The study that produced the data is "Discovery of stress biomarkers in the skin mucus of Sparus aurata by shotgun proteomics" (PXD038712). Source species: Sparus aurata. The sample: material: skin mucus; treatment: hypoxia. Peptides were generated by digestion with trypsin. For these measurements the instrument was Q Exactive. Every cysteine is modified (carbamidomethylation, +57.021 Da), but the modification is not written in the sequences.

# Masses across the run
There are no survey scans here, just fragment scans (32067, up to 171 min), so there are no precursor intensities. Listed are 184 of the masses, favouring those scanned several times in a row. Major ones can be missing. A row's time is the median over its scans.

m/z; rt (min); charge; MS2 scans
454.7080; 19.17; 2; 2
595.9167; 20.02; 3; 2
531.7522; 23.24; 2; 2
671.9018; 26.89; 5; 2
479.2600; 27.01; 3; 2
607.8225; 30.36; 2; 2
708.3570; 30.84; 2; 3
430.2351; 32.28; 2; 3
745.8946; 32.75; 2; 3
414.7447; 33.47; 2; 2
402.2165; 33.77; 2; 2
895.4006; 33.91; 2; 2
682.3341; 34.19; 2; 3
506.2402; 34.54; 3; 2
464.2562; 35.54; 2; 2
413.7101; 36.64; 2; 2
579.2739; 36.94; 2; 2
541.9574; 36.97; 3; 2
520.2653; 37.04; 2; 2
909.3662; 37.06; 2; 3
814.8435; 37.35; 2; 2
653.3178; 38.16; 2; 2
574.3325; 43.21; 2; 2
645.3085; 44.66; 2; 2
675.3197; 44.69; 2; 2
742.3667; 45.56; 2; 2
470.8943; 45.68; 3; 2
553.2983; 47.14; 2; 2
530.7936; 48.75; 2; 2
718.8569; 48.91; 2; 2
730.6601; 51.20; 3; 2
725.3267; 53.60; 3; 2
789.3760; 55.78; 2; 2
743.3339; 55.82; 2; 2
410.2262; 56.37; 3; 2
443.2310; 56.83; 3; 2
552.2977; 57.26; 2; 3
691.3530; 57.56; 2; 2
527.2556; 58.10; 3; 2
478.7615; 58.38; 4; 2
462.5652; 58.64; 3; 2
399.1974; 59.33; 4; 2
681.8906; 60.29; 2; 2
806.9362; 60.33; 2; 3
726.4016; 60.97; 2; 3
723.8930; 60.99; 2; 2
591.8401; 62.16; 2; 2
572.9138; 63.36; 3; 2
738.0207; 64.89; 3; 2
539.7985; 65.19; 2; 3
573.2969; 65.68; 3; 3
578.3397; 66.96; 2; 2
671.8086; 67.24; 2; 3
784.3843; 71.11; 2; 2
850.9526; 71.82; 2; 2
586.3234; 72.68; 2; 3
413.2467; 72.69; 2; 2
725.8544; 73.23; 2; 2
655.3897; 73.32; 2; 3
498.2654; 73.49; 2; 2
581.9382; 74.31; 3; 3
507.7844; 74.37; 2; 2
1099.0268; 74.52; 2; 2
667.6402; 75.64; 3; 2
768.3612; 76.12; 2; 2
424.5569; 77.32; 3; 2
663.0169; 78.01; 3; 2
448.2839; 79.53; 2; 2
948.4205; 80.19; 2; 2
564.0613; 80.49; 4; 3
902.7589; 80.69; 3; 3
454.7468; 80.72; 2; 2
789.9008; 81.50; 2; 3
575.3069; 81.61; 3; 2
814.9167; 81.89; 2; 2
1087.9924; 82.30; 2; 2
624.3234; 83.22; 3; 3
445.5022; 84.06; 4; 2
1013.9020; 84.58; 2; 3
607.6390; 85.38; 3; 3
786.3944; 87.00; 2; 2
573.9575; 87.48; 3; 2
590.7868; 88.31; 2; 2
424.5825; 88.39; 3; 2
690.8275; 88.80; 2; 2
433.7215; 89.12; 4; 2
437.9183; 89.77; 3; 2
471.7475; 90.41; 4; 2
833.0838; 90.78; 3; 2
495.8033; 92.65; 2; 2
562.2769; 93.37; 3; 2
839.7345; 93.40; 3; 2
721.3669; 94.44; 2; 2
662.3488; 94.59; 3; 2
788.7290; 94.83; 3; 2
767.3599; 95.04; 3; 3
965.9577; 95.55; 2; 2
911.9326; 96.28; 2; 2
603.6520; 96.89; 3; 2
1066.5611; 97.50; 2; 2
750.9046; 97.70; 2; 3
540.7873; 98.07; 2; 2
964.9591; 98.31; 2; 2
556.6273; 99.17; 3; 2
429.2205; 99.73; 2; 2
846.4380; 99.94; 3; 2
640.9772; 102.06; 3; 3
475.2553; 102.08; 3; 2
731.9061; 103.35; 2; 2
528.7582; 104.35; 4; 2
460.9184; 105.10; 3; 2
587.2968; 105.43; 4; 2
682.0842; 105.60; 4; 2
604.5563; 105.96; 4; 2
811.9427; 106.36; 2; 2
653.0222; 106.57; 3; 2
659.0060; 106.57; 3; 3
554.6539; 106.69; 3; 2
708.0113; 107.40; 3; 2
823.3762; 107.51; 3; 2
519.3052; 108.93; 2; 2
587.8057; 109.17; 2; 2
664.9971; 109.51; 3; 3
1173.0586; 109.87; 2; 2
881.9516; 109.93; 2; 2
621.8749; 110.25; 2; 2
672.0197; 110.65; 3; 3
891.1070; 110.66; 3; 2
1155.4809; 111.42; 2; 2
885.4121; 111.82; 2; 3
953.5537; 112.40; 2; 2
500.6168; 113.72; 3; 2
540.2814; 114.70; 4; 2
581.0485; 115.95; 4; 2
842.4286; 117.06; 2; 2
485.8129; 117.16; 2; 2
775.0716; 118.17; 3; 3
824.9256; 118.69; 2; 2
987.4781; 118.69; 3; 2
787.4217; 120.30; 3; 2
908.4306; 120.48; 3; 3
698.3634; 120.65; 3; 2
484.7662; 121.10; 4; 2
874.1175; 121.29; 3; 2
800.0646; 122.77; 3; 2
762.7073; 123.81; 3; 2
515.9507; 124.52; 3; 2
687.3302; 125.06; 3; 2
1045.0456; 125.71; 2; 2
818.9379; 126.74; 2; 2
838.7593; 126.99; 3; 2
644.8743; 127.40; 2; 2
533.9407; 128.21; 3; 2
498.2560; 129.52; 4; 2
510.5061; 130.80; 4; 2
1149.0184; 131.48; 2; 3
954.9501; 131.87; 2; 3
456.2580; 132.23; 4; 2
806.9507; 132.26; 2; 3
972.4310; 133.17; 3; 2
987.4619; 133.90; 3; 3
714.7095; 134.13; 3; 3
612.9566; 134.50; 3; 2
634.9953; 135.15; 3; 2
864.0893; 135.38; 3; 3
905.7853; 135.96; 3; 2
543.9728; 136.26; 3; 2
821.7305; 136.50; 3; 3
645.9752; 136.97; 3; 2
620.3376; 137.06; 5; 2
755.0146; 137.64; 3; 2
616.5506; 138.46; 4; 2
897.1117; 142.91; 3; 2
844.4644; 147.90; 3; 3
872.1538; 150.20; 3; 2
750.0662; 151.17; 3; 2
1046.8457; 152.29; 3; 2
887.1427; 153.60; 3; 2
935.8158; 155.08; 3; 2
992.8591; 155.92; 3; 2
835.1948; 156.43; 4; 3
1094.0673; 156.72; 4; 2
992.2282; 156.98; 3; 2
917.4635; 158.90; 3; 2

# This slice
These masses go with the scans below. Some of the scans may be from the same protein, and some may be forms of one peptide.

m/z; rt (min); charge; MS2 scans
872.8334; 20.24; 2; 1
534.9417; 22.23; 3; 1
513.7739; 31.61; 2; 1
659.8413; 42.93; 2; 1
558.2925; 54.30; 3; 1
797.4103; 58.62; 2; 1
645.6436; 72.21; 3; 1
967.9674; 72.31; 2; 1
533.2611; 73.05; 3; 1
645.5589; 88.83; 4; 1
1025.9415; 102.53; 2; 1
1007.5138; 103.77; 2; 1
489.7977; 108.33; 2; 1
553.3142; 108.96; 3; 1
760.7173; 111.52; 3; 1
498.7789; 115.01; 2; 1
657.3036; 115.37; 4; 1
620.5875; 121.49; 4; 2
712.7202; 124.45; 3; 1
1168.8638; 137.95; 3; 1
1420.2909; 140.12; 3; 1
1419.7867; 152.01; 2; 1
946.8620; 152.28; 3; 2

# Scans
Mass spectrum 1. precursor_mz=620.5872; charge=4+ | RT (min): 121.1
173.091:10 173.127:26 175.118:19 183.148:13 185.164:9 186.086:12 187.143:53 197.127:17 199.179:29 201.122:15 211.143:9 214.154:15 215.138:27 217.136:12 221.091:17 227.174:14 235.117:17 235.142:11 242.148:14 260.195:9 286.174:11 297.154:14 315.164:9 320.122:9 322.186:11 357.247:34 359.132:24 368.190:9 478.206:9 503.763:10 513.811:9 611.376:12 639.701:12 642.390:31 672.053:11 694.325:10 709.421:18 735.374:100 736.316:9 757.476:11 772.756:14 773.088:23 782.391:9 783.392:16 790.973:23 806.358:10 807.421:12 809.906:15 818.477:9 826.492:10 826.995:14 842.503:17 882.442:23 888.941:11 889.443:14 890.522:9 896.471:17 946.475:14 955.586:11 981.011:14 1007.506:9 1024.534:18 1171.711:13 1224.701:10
Leading candidate: YGMNPHQAPAQLYTLRPALPLK 90%
Source protein: Bifunctional purine biosynthesis protein ATIC (ATIC, A0A671WVK0)
Interpreted peaks: 260.195: y2, 357.247: y3, 1171.711: y10, 790.973: y14++, 826.492: y15++, 890.522: y16++, 639.701: y17+++, 672.053: y18+++, 772.756: y21+++, 221.091: b2, 773.088: y21+++ iso1, 826.995: y15++ iso1

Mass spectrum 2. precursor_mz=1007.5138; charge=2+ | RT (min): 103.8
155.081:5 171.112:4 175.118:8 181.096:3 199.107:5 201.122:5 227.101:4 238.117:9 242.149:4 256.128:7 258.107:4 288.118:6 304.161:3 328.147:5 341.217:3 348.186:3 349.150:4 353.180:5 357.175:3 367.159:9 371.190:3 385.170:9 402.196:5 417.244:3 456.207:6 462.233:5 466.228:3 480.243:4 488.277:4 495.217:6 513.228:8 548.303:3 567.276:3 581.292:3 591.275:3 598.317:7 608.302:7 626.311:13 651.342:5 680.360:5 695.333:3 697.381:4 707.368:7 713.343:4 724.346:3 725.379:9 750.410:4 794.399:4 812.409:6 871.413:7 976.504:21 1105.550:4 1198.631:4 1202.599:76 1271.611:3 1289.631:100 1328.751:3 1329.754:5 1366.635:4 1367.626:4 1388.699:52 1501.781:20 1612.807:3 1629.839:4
Leading candidate: GPTEQLVSPEPEVYAIER 99%
Source protein: Protein phosphatase 1A (PPM1A, A0A671WF98)
Interpreted peaks: 175.118: y1, 304.161: y2, 417.244: y3, 488.277: y4, 651.342: y5, 750.410: y6, 976.504: y8, 1105.550: y9, 1202.599: y10, 1289.631: y11, 1388.699: y12, 1501.781: y13, 1629.839: y14, 155.081: b2, 256.128: b3, 385.170: b4, 513.228: b5, 626.311: b6, 725.379: b7, 812.409: b8, 1271.611: y11-H2O, 1612.807: y14-NH3, 238.117: b3-H2O, 367.159: b4-H2O, 495.217: b5-H2O, 608.302: b6-H2O, 707.368: b7-H2O, 794.399: b8-H2O, 357.175: a4, 598.317: a6, 697.381: a7, 171.112: PT-CO internal, 181.096: PT-H2O internal, 199.107: PT internal, 227.101: PE internal, 242.149: QL internal, 258.107: EQ internal, 328.147: PTE internal, 341.217: QLV internal, 353.180: EQL-H2O internal, 371.190: EQL internal, 456.207: PTEQ internal

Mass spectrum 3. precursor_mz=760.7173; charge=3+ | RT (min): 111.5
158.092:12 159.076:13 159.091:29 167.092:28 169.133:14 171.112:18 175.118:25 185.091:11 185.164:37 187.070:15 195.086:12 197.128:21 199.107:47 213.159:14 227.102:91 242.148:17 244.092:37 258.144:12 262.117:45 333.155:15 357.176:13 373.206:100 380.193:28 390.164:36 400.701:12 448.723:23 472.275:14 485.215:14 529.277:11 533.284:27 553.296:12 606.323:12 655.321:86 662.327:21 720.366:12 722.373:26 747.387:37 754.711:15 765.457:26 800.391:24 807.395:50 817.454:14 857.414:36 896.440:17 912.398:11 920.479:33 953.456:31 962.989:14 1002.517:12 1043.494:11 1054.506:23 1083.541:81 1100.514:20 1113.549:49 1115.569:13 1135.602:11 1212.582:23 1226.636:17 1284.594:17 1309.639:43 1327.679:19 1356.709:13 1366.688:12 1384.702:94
Leading candidate: DAGLAVRDVSELTGHPEMLGGR 99%
Source protein: Bifunctional purine biosynthesis protein ATIC (ATIC, A0A671WVK0)
Interpreted peaks: 175.118: y1, 533.284: y5, 662.327: y6, 380.193: y7++, 896.440: y8, 448.723: y8++, 953.456: y9, 1054.506: y10, 722.373: y21+++, 187.070: b2, 244.092: b3, 357.176: b4, 1113.549: b11, 1226.636: b12, 1327.679: b13, 1384.702: b14, 158.092: y1-NH3, 1366.688: b14-H2O, 159.076: a2, 1356.709: a14, 754.711: p-H2O+++, 242.148: AGL internal

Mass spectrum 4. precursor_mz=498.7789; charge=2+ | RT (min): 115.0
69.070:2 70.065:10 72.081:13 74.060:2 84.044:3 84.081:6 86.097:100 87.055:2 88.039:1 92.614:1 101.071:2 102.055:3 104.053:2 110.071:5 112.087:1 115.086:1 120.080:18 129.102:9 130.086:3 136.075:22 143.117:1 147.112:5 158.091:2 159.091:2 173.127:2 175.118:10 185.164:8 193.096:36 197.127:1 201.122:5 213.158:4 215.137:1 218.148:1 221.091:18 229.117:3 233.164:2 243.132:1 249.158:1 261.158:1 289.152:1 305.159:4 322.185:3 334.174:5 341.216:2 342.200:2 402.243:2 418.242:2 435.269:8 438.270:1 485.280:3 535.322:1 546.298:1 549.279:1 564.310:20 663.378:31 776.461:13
Leading candidate: GYIVELFR 99%
Source protein: Aminopeptidase (ERAP1, A0A671WWM2)
Interpreted peaks: 175.118: y1, 322.185: y2, 435.269: y3, 564.310: y4, 663.378: y5, 776.461: y6, 221.091: b2, 334.174: b3, 158.091: y1-NH3, 305.159: y2-NH3, 418.242: y3-NH3, 546.298: y4-H2O, 193.096: a2, 185.164: IV-CO internal, 201.122: VE-CO internal, 213.158: IV internal, 215.137: EL-CO internal, 229.117: VE internal, 233.164: LF-CO internal, 243.132: EL internal, 261.158: LF internal, 342.200: IVE internal, 72.081: Imm-V, 84.044: Imm-E-H2O, 86.097: Imm-L/I, 102.055: Imm-E, 112.087: Imm-R-NH3, 120.080: Imm-F, 136.075: Imm-Y

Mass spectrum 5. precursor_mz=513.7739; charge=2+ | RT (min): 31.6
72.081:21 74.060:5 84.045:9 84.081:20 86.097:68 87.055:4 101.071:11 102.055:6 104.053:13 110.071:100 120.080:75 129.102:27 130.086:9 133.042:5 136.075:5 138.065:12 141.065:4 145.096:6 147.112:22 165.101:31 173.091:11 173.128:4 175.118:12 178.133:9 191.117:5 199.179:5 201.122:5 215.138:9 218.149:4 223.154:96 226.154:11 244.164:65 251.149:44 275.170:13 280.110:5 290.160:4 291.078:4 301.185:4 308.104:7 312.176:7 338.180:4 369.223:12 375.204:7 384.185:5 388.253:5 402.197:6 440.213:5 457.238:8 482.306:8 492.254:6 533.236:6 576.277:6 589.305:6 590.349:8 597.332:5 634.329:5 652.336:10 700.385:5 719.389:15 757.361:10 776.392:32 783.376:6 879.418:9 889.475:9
Leading candidate: HISISNMPK 99%
Source protein: Aminopeptidase (ERAP1, A0A671WWM2)
Interpreted peaks: 147.112: y1, 244.164: y2, 375.204: y3, 576.277: y5, 776.392: y7, 889.475: y8, 251.149: b2, 338.180: b3, 652.336: b6, 783.376: b7, 129.102: y1-H2O, 130.086: y1-NH3, 226.154: y2-H2O, 634.329: b6-H2O, 223.154: a2, 173.128: IS-CO internal, 201.122: IS internal, 402.197: SISN internal, 84.081: Imm-K-NH3, 86.097: Imm-L/I, 87.055: Imm-N, 104.053: Imm-M, 110.071: Imm-H
Likely also present: FCETTIGAK, 2+, precursor 513.75. Ions: 218.149: y2, 275.170: y3, 308.104: b2, 388.253: y4, 590.349: y6, 719.389: y7, 879.418: y8

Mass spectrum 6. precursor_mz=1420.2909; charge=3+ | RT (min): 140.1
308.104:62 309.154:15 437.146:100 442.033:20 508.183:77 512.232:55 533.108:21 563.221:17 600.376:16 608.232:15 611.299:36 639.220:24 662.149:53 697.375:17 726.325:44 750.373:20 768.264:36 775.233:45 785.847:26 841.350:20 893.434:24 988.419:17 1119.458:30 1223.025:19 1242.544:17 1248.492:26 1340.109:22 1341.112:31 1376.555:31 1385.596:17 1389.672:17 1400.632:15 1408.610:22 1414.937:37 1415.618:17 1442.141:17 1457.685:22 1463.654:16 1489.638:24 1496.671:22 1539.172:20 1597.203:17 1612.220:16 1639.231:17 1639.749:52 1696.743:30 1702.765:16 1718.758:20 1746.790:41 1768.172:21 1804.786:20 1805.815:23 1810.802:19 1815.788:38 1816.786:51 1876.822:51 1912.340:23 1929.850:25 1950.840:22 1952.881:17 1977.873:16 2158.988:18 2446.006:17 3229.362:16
Leading candidate: CFEAMEVDSLSSSHPVSTHVENPTQIQEMFDDVSYDK 99%
Source protein: Aminopeptidase (ERAP1, A0A671WWM2)
Interpreted peaks: 512.232: y4, 611.299: y5, 726.325: y6, 841.350: y7, 988.419: y8, 1119.458: y9, 1248.492: y10, 1376.555: y11, 1489.638: y12, 1718.758: y14, 1815.788: y15, 1929.850: y16, 1340.109: y23++, 1539.172: y27++, 1639.231: y29++, 1696.743: y30++, 1810.802: y32++, 308.104: b2, 437.146: b3, 508.183: b4, 639.220: b5, 768.264: b6, 1385.596: b25++, 1442.141: b26++, 1816.786: y15 iso1

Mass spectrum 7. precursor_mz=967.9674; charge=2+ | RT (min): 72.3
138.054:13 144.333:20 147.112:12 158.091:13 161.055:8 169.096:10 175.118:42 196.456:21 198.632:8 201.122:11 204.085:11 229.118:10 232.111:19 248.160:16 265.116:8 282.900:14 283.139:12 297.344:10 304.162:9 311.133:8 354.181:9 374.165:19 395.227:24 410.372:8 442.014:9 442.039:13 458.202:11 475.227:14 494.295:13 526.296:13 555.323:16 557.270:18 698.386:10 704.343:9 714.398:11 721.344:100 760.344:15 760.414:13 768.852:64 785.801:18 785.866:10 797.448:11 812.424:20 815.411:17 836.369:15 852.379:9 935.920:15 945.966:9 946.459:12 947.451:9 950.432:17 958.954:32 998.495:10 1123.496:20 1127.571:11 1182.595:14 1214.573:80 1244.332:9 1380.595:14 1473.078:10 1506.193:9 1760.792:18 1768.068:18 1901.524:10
Leading candidate: GLIDRQEWTDSGSVSER 99%
Source protein: Aminopeptidase (ERAP1, A0A671WWM2)
Interpreted peaks: 175.118: y1, 304.162: y2, 721.344: y7, 836.369: y8, 1123.496: y10, 1380.595: y12, 768.852: y13++, 555.323: b5, 812.424: b7, 998.495: b8, 1214.573: b10, 1760.792: b16, 158.091: y1-NH3, 374.165: y3-NH3, 760.344: y13-NH3++, 958.954: p-H2O++, 201.122: ID-CO internal, 229.118: ID internal

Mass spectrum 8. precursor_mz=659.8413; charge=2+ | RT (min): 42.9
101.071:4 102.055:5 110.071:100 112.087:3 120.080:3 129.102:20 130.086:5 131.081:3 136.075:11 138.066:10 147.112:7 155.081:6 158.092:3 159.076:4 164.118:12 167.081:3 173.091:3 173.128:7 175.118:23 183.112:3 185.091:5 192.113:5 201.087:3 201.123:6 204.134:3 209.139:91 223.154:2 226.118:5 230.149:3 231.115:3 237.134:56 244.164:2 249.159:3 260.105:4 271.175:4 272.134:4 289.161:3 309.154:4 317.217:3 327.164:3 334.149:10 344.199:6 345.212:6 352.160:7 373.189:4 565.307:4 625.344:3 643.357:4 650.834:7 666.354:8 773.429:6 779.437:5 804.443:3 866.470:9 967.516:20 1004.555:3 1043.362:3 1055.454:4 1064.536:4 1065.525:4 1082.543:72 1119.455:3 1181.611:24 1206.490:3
Leading candidate: HVDTSLTYINR 99%
Source protein: Reticulon (rtn3, A0A671VWP3)
Interpreted peaks: 175.118: y1, 289.161: y2, 565.307: y4, 666.354: y5, 779.437: y6, 866.470: y7, 967.516: y8, 1082.543: y9, 1181.611: y10, 237.134: b2, 352.160: b3, 327.164: b6++, 158.092: y1-NH3, 272.134: y2-NH3, 1064.536: y9-H2O, 1065.525: y9-NH3, 334.149: b3-H2O, 209.139: a2, 650.834: p-H2O++, 173.128: SL-CO internal, 183.112: SL-H2O internal, 201.123: SL internal, 110.071: Imm-H, 112.087: Imm-R-NH3, 136.075: Imm-Y

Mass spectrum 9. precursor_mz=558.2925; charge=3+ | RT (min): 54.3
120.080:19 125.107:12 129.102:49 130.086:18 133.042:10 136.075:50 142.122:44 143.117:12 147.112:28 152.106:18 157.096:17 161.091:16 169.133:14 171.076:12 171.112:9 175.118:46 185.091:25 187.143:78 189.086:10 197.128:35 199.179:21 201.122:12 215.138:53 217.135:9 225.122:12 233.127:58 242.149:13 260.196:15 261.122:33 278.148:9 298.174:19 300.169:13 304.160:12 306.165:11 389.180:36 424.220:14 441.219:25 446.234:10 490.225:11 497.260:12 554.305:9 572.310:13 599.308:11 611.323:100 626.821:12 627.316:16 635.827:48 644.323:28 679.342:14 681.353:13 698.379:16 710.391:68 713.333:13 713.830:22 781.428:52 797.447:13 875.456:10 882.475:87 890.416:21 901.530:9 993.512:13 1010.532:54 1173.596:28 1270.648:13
Leading candidate: LTTSPYQTAVGLHER 99%
Source protein: Engulfment and cell motility 1 (ELMO1, A0A671UG74)
Interpreted peaks: 175.118: y1, 304.160: y2, 441.219: y3, 554.305: y4, 611.323: y5, 306.165: y5++, 710.391: y6, 781.428: y7, 882.475: y8, 1010.532: y9, 1173.596: y10, 1270.648: y11, 635.827: y11++, 679.342: y12++, 215.138: b2, 993.512: y9-NH3, 497.260: y9-NH3++, 626.821: y11-H2O++, 627.316: y11-NH3++, 197.128: b2-H2O, 298.174: b3-H2O, 187.143: a2, 129.102: VG-CO internal, 143.117: AV-CO internal, 157.096: VG internal, 161.091: TS-CO internal, 171.076: TS-H2O internal, 171.112: AV internal, 185.091: SP internal, 189.086: TS internal, 233.127: PY-CO internal, 261.122: PY internal, 389.180: PYQ internal, 490.225: PYQT internal, 136.075: Imm-Y

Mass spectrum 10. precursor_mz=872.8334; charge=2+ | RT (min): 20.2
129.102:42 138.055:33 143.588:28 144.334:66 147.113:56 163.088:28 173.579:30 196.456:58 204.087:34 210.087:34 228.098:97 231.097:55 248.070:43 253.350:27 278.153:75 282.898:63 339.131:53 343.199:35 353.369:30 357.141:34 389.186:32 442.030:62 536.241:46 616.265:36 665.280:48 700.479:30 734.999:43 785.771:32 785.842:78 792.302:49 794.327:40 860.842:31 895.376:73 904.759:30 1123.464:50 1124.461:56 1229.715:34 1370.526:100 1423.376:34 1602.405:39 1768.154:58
Leading candidate: GSTESCNNTEEEEMK 99%
Source protein: calcium/calmodulin-dependent protein kinase (camk2g2, A0A671XRV2)
Interpreted peaks: 147.113: y1, 278.153: y2, 536.241: y4, 665.280: y5, 794.327: y6, 895.376: y7, 1123.464: y9, 1370.526: y11, 129.102: y1-H2O, 389.186: y3-H2O, 792.302: y13-NH3++, 228.098: b3-H2O, 357.141: b4-H2O, 1124.461: y9 iso1

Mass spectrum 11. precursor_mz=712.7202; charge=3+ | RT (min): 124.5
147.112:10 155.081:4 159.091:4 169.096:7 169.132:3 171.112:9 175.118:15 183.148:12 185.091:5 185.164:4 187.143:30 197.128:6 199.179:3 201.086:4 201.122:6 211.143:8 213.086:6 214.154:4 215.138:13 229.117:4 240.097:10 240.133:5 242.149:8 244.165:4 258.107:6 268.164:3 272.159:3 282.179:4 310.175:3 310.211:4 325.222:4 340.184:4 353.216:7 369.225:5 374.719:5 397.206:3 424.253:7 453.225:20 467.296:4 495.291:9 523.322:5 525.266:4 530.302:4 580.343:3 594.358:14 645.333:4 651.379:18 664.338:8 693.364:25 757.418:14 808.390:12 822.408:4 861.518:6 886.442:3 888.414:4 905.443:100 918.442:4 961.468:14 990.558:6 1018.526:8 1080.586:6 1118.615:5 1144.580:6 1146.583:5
Leading candidate: APAIAAVGPIEQLPDYNQIR 99%
Source protein: Mitochondrial-processing peptidase subunit beta (PMPCB, A0A671YKV3)
Interpreted peaks: 175.118: y1, 530.302: y4, 693.364: y5, 808.390: y6, 905.443: y7, 453.225: y7++, 1018.526: y8, 1146.583: y9, 169.096: b2, 240.133: b3, 353.216: b4, 424.253: b5, 495.291: b6, 594.358: b7, 651.379: b8, 861.518: b10, 990.558: b11, 1118.615: b12, 888.414: y7-NH3, 325.222: a4, 467.296: a6, 155.081: GP internal, 171.112: AV internal, 183.148: PI-CO internal, 185.091: PD-CO internal, 211.143: PI internal, 213.086: PD internal, 214.154: QL-CO internal, 240.097: EQ-H2O internal, 242.149: QL internal, 258.107: EQ internal, 268.164: GPI internal, 282.179: PAI internal, 340.184: PIE internal, 397.206: GPIE internal, 523.322: PAIAAV internal

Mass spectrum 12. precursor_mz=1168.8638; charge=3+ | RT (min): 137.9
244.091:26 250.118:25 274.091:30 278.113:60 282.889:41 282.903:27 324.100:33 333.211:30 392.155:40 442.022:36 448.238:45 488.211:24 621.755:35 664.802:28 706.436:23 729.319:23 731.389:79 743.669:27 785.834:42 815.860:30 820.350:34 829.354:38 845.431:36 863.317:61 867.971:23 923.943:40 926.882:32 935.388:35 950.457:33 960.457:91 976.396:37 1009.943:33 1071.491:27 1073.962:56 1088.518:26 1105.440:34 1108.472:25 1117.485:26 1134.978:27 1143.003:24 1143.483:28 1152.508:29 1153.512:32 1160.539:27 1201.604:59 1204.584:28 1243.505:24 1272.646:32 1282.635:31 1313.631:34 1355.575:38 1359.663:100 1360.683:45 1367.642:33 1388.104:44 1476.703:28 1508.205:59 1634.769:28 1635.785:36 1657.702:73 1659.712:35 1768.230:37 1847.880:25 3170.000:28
Leading candidate: YCCEHLLEHITSNPDFQSALQDNPSVDSVK selected as M+1 98%
Source protein: Protein phosphatase 1A (PPM1A, A0A671WF98)
Interpreted peaks: 333.211: y3, 448.238: y4, 731.389: y7, 845.431: y8, 960.457: y9, 1088.518: y10, 1201.604: y11, 1272.646: y12, 1359.663: y13, 923.943: y17++, 324.100: b2, 863.317: b6, 976.396: b7, 1105.440: b8, 621.755: b9++, 1355.575: b10, 1657.702: b13, 829.354: b13++, 935.388: b15++, 1071.491: y10-NH3, 820.350: b13-H2O++, 926.882: b15-NH3++, 1143.483: b19-NH3++, 244.091: QD internal, 488.211: PDFQ internal

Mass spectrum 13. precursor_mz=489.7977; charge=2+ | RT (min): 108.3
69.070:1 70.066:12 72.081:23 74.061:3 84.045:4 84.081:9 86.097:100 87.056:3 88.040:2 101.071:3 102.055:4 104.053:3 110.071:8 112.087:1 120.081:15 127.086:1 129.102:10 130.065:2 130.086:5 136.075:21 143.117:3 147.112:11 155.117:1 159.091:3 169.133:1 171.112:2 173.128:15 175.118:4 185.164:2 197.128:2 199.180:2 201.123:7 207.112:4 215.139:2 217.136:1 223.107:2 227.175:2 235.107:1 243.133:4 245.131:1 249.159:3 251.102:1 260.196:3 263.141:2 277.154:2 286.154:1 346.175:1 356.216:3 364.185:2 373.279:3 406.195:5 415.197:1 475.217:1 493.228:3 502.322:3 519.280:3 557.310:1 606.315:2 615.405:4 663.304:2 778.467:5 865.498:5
Leading candidate: LSYLELIK 99%
Source protein: Epiplakin 1 (EPPK1, A0A671YTV5)
Interpreted peaks: 147.112: y1, 260.196: y2, 373.279: y3, 502.322: y4, 615.405: y5, 778.467: y6, 865.498: y7, 201.123: b2, 364.185: b3, 606.315: b5, 129.102: y1-H2O, 130.086: y1-NH3, 346.175: b3-H2O, 173.128: a2, 199.180: LI-CO internal, 215.139: LE-CO internal, 223.107: SY-CO internal, 227.175: LI internal, 243.133: LE internal, 249.159: YL-CO internal, 251.102: SY internal, 277.154: YL internal, 356.216: LEL internal, 406.195: YLE internal, 493.228: SYLE internal, 519.280: YLEL internal, 84.045: Imm-E-H2O, 84.081: Imm-K-NH3, 86.097: Imm-L/I, 102.055: Imm-E, 136.075: Imm-Y

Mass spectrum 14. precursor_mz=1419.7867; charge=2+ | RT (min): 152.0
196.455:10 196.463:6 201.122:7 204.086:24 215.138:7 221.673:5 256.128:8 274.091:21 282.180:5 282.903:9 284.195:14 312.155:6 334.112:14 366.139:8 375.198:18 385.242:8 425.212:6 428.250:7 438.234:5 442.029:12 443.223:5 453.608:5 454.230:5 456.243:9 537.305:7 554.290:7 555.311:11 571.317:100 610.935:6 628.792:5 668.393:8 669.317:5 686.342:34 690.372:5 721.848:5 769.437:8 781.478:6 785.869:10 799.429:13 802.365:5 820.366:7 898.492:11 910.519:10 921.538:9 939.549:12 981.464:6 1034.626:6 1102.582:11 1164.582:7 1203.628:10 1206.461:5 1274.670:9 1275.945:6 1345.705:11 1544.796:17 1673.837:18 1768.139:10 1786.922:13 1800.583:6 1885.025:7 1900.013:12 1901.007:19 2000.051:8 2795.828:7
Leading candidate: GLLTPGTSLVLLEAQAATGFVIDPVNNK 99%
Source protein: Epiplakin 1 (EPPK1, A0A671YTV5)
Interpreted peaks: 375.198: y3, 571.317: y5, 686.342: y6, 799.429: y7, 898.492: y8, 1102.582: y10, 1203.628: y11, 1274.670: y12, 1345.705: y13, 1544.796: y15, 1673.837: y16, 1786.922: y17, 1900.013: y18, 284.195: b3, 385.242: b4, 939.549: b10, 554.290: y5-NH3, 669.317: y6-NH3, 921.538: b10-H2O, 1034.626: b11-H2O, 201.122: SL internal, 215.138: LT internal, 256.128: TPG internal, 312.155: DPV internal, 425.212: PVNN internal, 456.243: PGTSL internal, 555.311: PGTSLV internal, 1901.007: y18 iso1

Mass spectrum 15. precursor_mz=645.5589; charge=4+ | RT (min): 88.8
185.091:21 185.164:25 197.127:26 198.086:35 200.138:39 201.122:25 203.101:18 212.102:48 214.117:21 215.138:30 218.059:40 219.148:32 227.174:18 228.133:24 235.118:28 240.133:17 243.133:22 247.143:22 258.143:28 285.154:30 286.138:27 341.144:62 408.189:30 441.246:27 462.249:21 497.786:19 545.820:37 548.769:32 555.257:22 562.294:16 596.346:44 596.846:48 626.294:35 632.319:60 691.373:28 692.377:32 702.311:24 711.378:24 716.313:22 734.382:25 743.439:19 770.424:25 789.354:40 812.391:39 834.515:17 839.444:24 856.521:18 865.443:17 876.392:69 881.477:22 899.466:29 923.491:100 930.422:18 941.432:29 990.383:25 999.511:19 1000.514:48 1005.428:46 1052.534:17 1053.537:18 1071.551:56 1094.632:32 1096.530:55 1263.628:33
Leading candidate: GFHCTLCNVNLPNEPSLDQHVK 90%
Source protein: Speckle targeted PIP5K1A-regulated poly(A) polymerase (tut1, A0A671VEW4)
Interpreted peaks: 247.143: y6+++, 923.491: y8, 462.249: y8++, 1052.534: y9, 1263.628: y11, 632.319: y11++, 716.313: b6, 990.383: b8, 1053.537: y9 iso1
Likely also present: NGLESYAFNM[Oxidation]K, 2+, precursor 645.29. Ions: 285.154: b3, 408.189: y3, 555.257: y4, 626.294: y5, 789.354: y6, 876.392: y7, 1005.428: y8

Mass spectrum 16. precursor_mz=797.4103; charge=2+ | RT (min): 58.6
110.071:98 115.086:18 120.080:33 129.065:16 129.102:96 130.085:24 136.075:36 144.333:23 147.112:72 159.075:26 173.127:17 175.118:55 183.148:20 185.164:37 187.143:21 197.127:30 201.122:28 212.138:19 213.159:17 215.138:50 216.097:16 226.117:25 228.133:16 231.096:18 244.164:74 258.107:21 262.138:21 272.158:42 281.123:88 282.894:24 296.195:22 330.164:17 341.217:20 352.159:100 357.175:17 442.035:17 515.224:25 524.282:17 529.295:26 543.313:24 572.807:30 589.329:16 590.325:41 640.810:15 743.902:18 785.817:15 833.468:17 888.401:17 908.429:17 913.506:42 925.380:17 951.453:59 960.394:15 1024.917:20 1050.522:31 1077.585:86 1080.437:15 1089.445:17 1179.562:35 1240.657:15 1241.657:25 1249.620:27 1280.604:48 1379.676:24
Leading candidate: ITVTEVSEMDSVRK 90%
Source protein: Epiplakin 1 (EPPK1, A0A671YTV5)
Interpreted peaks: 147.112: y1, 951.453: y8, 1050.522: y9, 1179.562: y10, 1280.604: y11, 640.810: y11++, 1379.676: y12, 215.138: b2, 129.102: y1-H2O, 130.085: y1-NH3, 197.127: b2-H2O, 296.195: b3-H2O, 187.143: a2, 330.164: VTE internal

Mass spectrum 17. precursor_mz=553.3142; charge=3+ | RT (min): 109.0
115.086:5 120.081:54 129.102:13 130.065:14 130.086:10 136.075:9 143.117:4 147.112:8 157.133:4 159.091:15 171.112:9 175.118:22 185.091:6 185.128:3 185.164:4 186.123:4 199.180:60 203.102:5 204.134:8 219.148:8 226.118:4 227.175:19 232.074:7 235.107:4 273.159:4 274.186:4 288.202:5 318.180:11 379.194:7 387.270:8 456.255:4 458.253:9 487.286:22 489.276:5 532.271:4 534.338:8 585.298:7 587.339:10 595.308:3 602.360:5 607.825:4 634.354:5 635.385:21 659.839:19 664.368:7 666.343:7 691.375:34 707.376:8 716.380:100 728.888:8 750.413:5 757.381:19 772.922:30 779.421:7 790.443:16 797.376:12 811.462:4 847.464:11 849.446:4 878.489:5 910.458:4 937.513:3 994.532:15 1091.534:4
Leading candidate: LLLARDEPDTFLVR 99%
Source protein: protein-tyrosine-phosphatase (PTPN6, A0A671WLW3)
Interpreted peaks: 175.118: y1, 274.186: y2, 387.270: y3, 534.338: y4, 635.385: y5, 750.413: y6, 847.464: y7, 1091.534: y9, 659.839: y11++, 716.380: y12++, 772.922: y13++, 227.175: b2, 811.462: b7, 707.376: y12-H2O++, 199.180: a2, 157.133: LA-CO internal, 185.128: LA internal, 456.255: LARD internal, 120.081: Imm-F

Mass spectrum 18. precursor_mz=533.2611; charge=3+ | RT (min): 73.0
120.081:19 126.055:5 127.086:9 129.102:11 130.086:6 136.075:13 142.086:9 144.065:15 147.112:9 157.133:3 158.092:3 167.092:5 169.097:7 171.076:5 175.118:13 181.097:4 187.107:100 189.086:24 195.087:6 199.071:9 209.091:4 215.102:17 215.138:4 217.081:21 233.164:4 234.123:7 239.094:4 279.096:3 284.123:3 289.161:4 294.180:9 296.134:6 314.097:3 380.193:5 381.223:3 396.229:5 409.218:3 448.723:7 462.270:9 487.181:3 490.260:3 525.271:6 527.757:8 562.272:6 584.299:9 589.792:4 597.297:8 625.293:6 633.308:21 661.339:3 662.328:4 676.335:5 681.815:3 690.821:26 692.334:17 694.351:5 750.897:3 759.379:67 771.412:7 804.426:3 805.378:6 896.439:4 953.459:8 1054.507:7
Relative to scan 3, the neutral mass is about 682.37 Da lighter. Shared peaks include that scan's y1, y6, y7++, y8, y8++, y9 and y10.
Leading candidate: DVSELTGHPEMLGGR 99%
Source protein: Bifunctional purine biosynthesis protein ATIC (ATIC, A0A671WVK0)
Interpreted peaks: 175.118: y1, 289.161: y3, 662.328: y6, 759.379: y7, 380.193: y7++, 896.439: y8, 448.723: y8++, 953.459: y9, 1054.507: y10, 527.757: y10++, 584.299: y11++, 692.334: y13++, 215.102: b2, 158.092: y1-NH3, 284.123: b3-H2O, 187.107: a2, 167.092: GH-CO internal, 189.086: SE-CO internal, 195.087: GH internal, 199.071: SE-H2O internal, 215.138: LT internal, 217.081: SE internal, 296.134: TGH internal, 409.218: LTGH internal

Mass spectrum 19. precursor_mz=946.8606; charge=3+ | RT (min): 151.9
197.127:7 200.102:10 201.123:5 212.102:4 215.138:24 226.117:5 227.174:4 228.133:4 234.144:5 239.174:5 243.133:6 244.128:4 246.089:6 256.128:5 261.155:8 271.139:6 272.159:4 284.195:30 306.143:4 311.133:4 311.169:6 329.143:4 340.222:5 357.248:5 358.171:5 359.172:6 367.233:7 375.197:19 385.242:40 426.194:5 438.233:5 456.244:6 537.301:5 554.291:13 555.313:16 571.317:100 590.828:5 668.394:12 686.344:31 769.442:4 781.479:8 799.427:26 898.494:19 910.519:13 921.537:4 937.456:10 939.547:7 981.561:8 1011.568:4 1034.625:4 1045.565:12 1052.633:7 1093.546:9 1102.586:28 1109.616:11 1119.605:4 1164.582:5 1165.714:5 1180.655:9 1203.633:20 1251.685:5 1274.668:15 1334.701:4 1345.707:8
Same neutral mass as scan 14, at another charge and at about the same time. Recurring here: scan 14's y5, y6, y7, y8, y10, y11, y12 and y13.
Leading candidate: GLLTPGTSLVLLEAQAATGFVIDPVNNK 99%
Source protein: Epiplakin 1 (EPPK1, A0A671YTV5)
Interpreted peaks: 261.155: y2, 375.197: y3, 571.317: y5, 686.344: y6, 799.427: y7, 898.494: y8, 1045.565: y9, 1102.586: y10, 1203.633: y11, 1274.668: y12, 1345.707: y13, 284.195: b3, 385.242: b4, 939.547: b10, 1052.633: b11, 1165.714: b12, 244.128: y2-NH3, 358.171: y3-NH3, 554.291: y5-NH3, 367.233: b4-H2O, 921.537: b10-H2O, 1034.625: b11-H2O, 357.248: a4, 197.127: PV internal, 200.102: AQ internal, 201.123: SL internal, 215.138: LT internal, 227.174: LL internal, 243.133: LE internal, 256.128: TPG internal, 271.139: AQA internal, 306.143: TGF internal, 311.133: EAQ-H2O internal, 311.169: PVN internal, 329.143: EAQ internal, 426.194: DPVN internal, 456.244: PGTSL internal, 555.313: PGTSLV internal

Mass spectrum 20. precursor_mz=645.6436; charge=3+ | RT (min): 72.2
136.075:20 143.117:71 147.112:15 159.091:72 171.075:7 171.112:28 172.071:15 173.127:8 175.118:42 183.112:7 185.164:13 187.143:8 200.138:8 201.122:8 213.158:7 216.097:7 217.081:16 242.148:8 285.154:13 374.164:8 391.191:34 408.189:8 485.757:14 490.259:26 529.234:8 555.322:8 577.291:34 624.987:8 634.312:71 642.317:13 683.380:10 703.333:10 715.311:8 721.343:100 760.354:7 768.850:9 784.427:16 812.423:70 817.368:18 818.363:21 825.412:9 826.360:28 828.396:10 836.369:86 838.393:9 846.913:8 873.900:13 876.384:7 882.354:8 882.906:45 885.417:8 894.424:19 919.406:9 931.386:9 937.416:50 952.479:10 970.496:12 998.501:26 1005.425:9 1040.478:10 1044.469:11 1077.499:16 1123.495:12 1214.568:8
The same neutral mass as scan 7, in a different charge state and at about the same time. Recurring here: that scan's b7, b8, b10, y1, y7, y8, y10 and y13++.
Leading candidate: GLIDRQEWTDSGSVSER 99%
Source protein: Aminopeptidase (ERAP1, A0A671WWM2)
Interpreted peaks: 175.118: y1, 391.191: y3, 490.259: y4, 577.291: y5, 634.312: y6, 721.343: y7, 836.369: y8, 937.416: y9, 1123.495: y10, 768.850: y13++, 826.360: y14++, 882.906: y15++, 171.112: b2, 555.322: b5, 683.380: b6, 812.423: b7, 998.501: b8, 1214.568: b10, 374.164: y3-NH3, 703.333: y7-H2O, 818.363: y8-H2O, 919.406: y9-H2O, 873.900: y15-H2O++, 143.117: a2, 784.427: a7, 217.081: TD internal, 529.234: DRQE internal, 159.091: Imm-W

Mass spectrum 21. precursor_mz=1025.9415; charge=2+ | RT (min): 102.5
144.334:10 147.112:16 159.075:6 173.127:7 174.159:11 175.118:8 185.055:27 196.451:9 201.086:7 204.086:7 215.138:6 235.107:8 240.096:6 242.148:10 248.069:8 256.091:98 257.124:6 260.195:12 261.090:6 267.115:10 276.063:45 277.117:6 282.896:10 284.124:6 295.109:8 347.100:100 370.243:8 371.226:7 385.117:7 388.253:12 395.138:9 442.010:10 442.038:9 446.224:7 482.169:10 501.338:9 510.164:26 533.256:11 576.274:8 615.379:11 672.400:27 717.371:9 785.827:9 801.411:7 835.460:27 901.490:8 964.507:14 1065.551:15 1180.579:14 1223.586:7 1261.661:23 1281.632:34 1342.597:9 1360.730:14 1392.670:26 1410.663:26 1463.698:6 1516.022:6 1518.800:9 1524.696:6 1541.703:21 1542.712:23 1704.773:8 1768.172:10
Leading candidate: DCAYMETDTEYGNLQLK 99%
Source protein: protein-tyrosine-phosphatase (PTPN6, A0A671WLW3)
Interpreted peaks: 147.112: y1, 260.195: y2, 388.253: y3, 501.338: y4, 615.379: y5, 672.400: y6, 835.460: y7, 964.507: y8, 1065.551: y9, 1180.579: y10, 1281.632: y11, 1410.663: y12, 1541.703: y13, 1704.773: y14, 276.063: b2, 347.100: b3, 510.164: b4, 370.243: y3-H2O, 371.226: y3-NH3, 1392.670: y12-H2O, 1524.696: y13-NH3, 248.069: a2, 482.169: a4, 235.107: AY internal, 242.148: LQ internal, 261.090: ME internal, 267.115: YM-CO internal, 295.109: YM internal, 395.138: CAY internal, 1542.712: y13 iso1

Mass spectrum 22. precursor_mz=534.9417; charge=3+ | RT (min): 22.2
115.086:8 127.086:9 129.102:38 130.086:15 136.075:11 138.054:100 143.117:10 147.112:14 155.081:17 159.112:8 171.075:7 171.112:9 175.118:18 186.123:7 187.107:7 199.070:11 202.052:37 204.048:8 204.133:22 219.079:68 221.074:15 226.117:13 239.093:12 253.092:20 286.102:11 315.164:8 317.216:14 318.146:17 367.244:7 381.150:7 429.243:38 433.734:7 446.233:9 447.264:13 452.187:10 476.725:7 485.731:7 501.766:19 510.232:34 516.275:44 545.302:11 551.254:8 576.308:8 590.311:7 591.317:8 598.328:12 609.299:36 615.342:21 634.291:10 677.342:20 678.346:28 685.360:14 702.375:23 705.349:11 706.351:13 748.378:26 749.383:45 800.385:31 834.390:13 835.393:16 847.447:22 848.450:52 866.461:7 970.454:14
Leading candidate: RPLSSGSDTSVSPQGK 99%
Source protein: Speckle targeted PIP5K1A-regulated poly(A) polymerase (tut1, A0A671VEW4)
Interpreted peaks: 147.112: y1, 204.133: y2, 429.243: y4, 516.275: y5, 615.342: y6, 702.375: y7, 367.244: b3, 598.328: b6, 685.360: b7, 800.385: b8, 129.102: y1-H2O, 130.086: y1-NH3, 186.123: y2-H2O, 187.107: y2-NH3, 315.164: y3-NH3, 175.118: b3-H2O++, 970.454: b10-H2O, 485.731: b10-H2O++

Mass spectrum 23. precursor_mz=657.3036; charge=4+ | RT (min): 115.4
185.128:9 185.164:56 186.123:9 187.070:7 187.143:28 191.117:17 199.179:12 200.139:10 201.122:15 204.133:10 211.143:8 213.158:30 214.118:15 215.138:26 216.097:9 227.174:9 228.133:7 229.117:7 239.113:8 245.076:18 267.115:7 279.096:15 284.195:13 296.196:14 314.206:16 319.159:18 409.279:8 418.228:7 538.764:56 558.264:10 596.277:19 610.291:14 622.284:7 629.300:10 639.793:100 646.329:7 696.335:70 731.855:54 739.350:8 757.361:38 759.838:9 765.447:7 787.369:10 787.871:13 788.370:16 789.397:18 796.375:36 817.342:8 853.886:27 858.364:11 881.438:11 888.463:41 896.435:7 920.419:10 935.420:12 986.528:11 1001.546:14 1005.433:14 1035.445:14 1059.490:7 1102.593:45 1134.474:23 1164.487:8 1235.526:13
Leading candidate: AFTHTAQYDEAISDYFRGQYSR 99%
Source protein: Bifunctional purine biosynthesis protein ATIC (ATIC, A0A671WVK0)
Interpreted peaks: 610.291: y5, 538.764: y8++, 596.277: y9++, 639.793: y10++, 696.335: y11++, 731.855: y12++, 796.375: y13++, 853.886: y14++, 935.420: y15++, 558.264: b5, 629.300: b6, 757.361: b7, 920.419: b8, 1035.445: b9, 1164.487: b10, 1235.526: b11, 896.435: y7-NH3, 1059.490: y8-NH3, 787.369: y13-H2O++, 739.350: b7-H2O, 191.117: a2, 185.128: AI internal, 201.122: IS internal, 239.113: TH internal, 245.076: DE internal, 279.096: YD internal, 787.871: y13-H2O++ iso1, 788.370: y13-H2O++ iso2
Likely also present: VALLITNIEFTDESHNR, 3+, precursor 658.01. Ions: 284.195: b3, 858.364: y7, 1005.433: y8, 1134.474: y9

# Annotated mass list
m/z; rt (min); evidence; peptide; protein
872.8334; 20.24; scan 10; GSTESCNNTEEEEMK; camk2g2
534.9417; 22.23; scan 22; RPLSSGSDTSVSPQGK; tut1
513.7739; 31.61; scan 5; HISISNMPK; ERAP1
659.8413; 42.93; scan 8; HVDTSLTYINR; rtn3
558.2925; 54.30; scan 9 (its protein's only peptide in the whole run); LTTSPYQTAVGLHER; ELMO1 (rests on one peptide)
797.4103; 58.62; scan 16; ITVTEVSEMDSVRK; EPPK1
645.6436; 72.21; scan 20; GLIDRQEWTDSGSVSER; ERAP1
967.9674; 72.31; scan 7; GLIDRQEWTDSGSVSER; ERAP1
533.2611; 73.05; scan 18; DVSELTGHPEMLGGR; ATIC
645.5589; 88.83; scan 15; GFHCTLCNVNLPNEPSLDQHVK; tut1
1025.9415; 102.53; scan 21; DCAYMETDTEYGNLQLK; PTPN6
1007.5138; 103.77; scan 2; GPTEQLVSPEPEVYAIER; PPM1A
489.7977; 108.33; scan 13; LSYLELIK; EPPK1
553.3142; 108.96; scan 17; LLLARDEPDTFLVR; PTPN6
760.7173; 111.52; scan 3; DAGLAVRDVSELTGHPEMLGGR; ATIC
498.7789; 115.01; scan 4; GYIVELFR; ERAP1
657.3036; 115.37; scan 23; AFTHTAQYDEAISDYFRGQYSR; ATIC
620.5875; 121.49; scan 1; YGMNPHQAPAQLYTLRPALPLK; ATIC
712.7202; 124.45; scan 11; APAIAAVGPIEQLPDYNQIR; PMPCB
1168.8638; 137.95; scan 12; YCCEHLLEHITSNPDFQSALQDNPSVDSVK selected as M+1; PPM1A
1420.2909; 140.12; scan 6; CFEAMEVDSLSSSHPVSTHVENPTQIQEMFDDVSYDK; ERAP1
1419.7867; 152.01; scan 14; GLLTPGTSLVLLEAQAATGFVIDPVNNK; EPPK1
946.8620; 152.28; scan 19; GLLTPGTSLVLLEAQAATGFVIDPVNNK; EPPK1

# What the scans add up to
- Scans 1, 3, 18 and 23: 4 peptides of Bifunctional purine biosynthesis protein ATIC (ATIC, A0A671WVK0). These scans cover residues 44-65, 179-200 and 209-230 of its 592 residues.
- Scans 2 and 12: 2 peptides of Protein phosphatase 1A (PPM1A, A0A671WF98). These scans cover residues 70-99 and 210-227 of its 391 residues.
- Scans 4, 5, 6, 7 and 20: 4 peptides of Aminopeptidase (ERAP1, A0A671WWM2). These scans cover residues 202-210, 393-429 and 695-719 of its 940 residues.
- Scans 13, 14, 16 and 19: 3 peptides of Epiplakin 1 (EPPK1, A0A671YTV5). These scans cover residues 1075-1082, 1256-1283 and 1853-1866 of its 3531 residues.
- Scans 15 and 22: 2 peptides of Speckle targeted PIP5K1A-regulated poly(A) polymerase (tut1, A0A671VEW4). These scans cover residues 13-34 and 657-672 of its 797 residues.
- Scans 17 and 21: 2 peptides of protein-tyrosine-phosphatase (PTPN6, A0A671WLW3). These scans cover residues 123-136 and 525-541 of its 582 residues.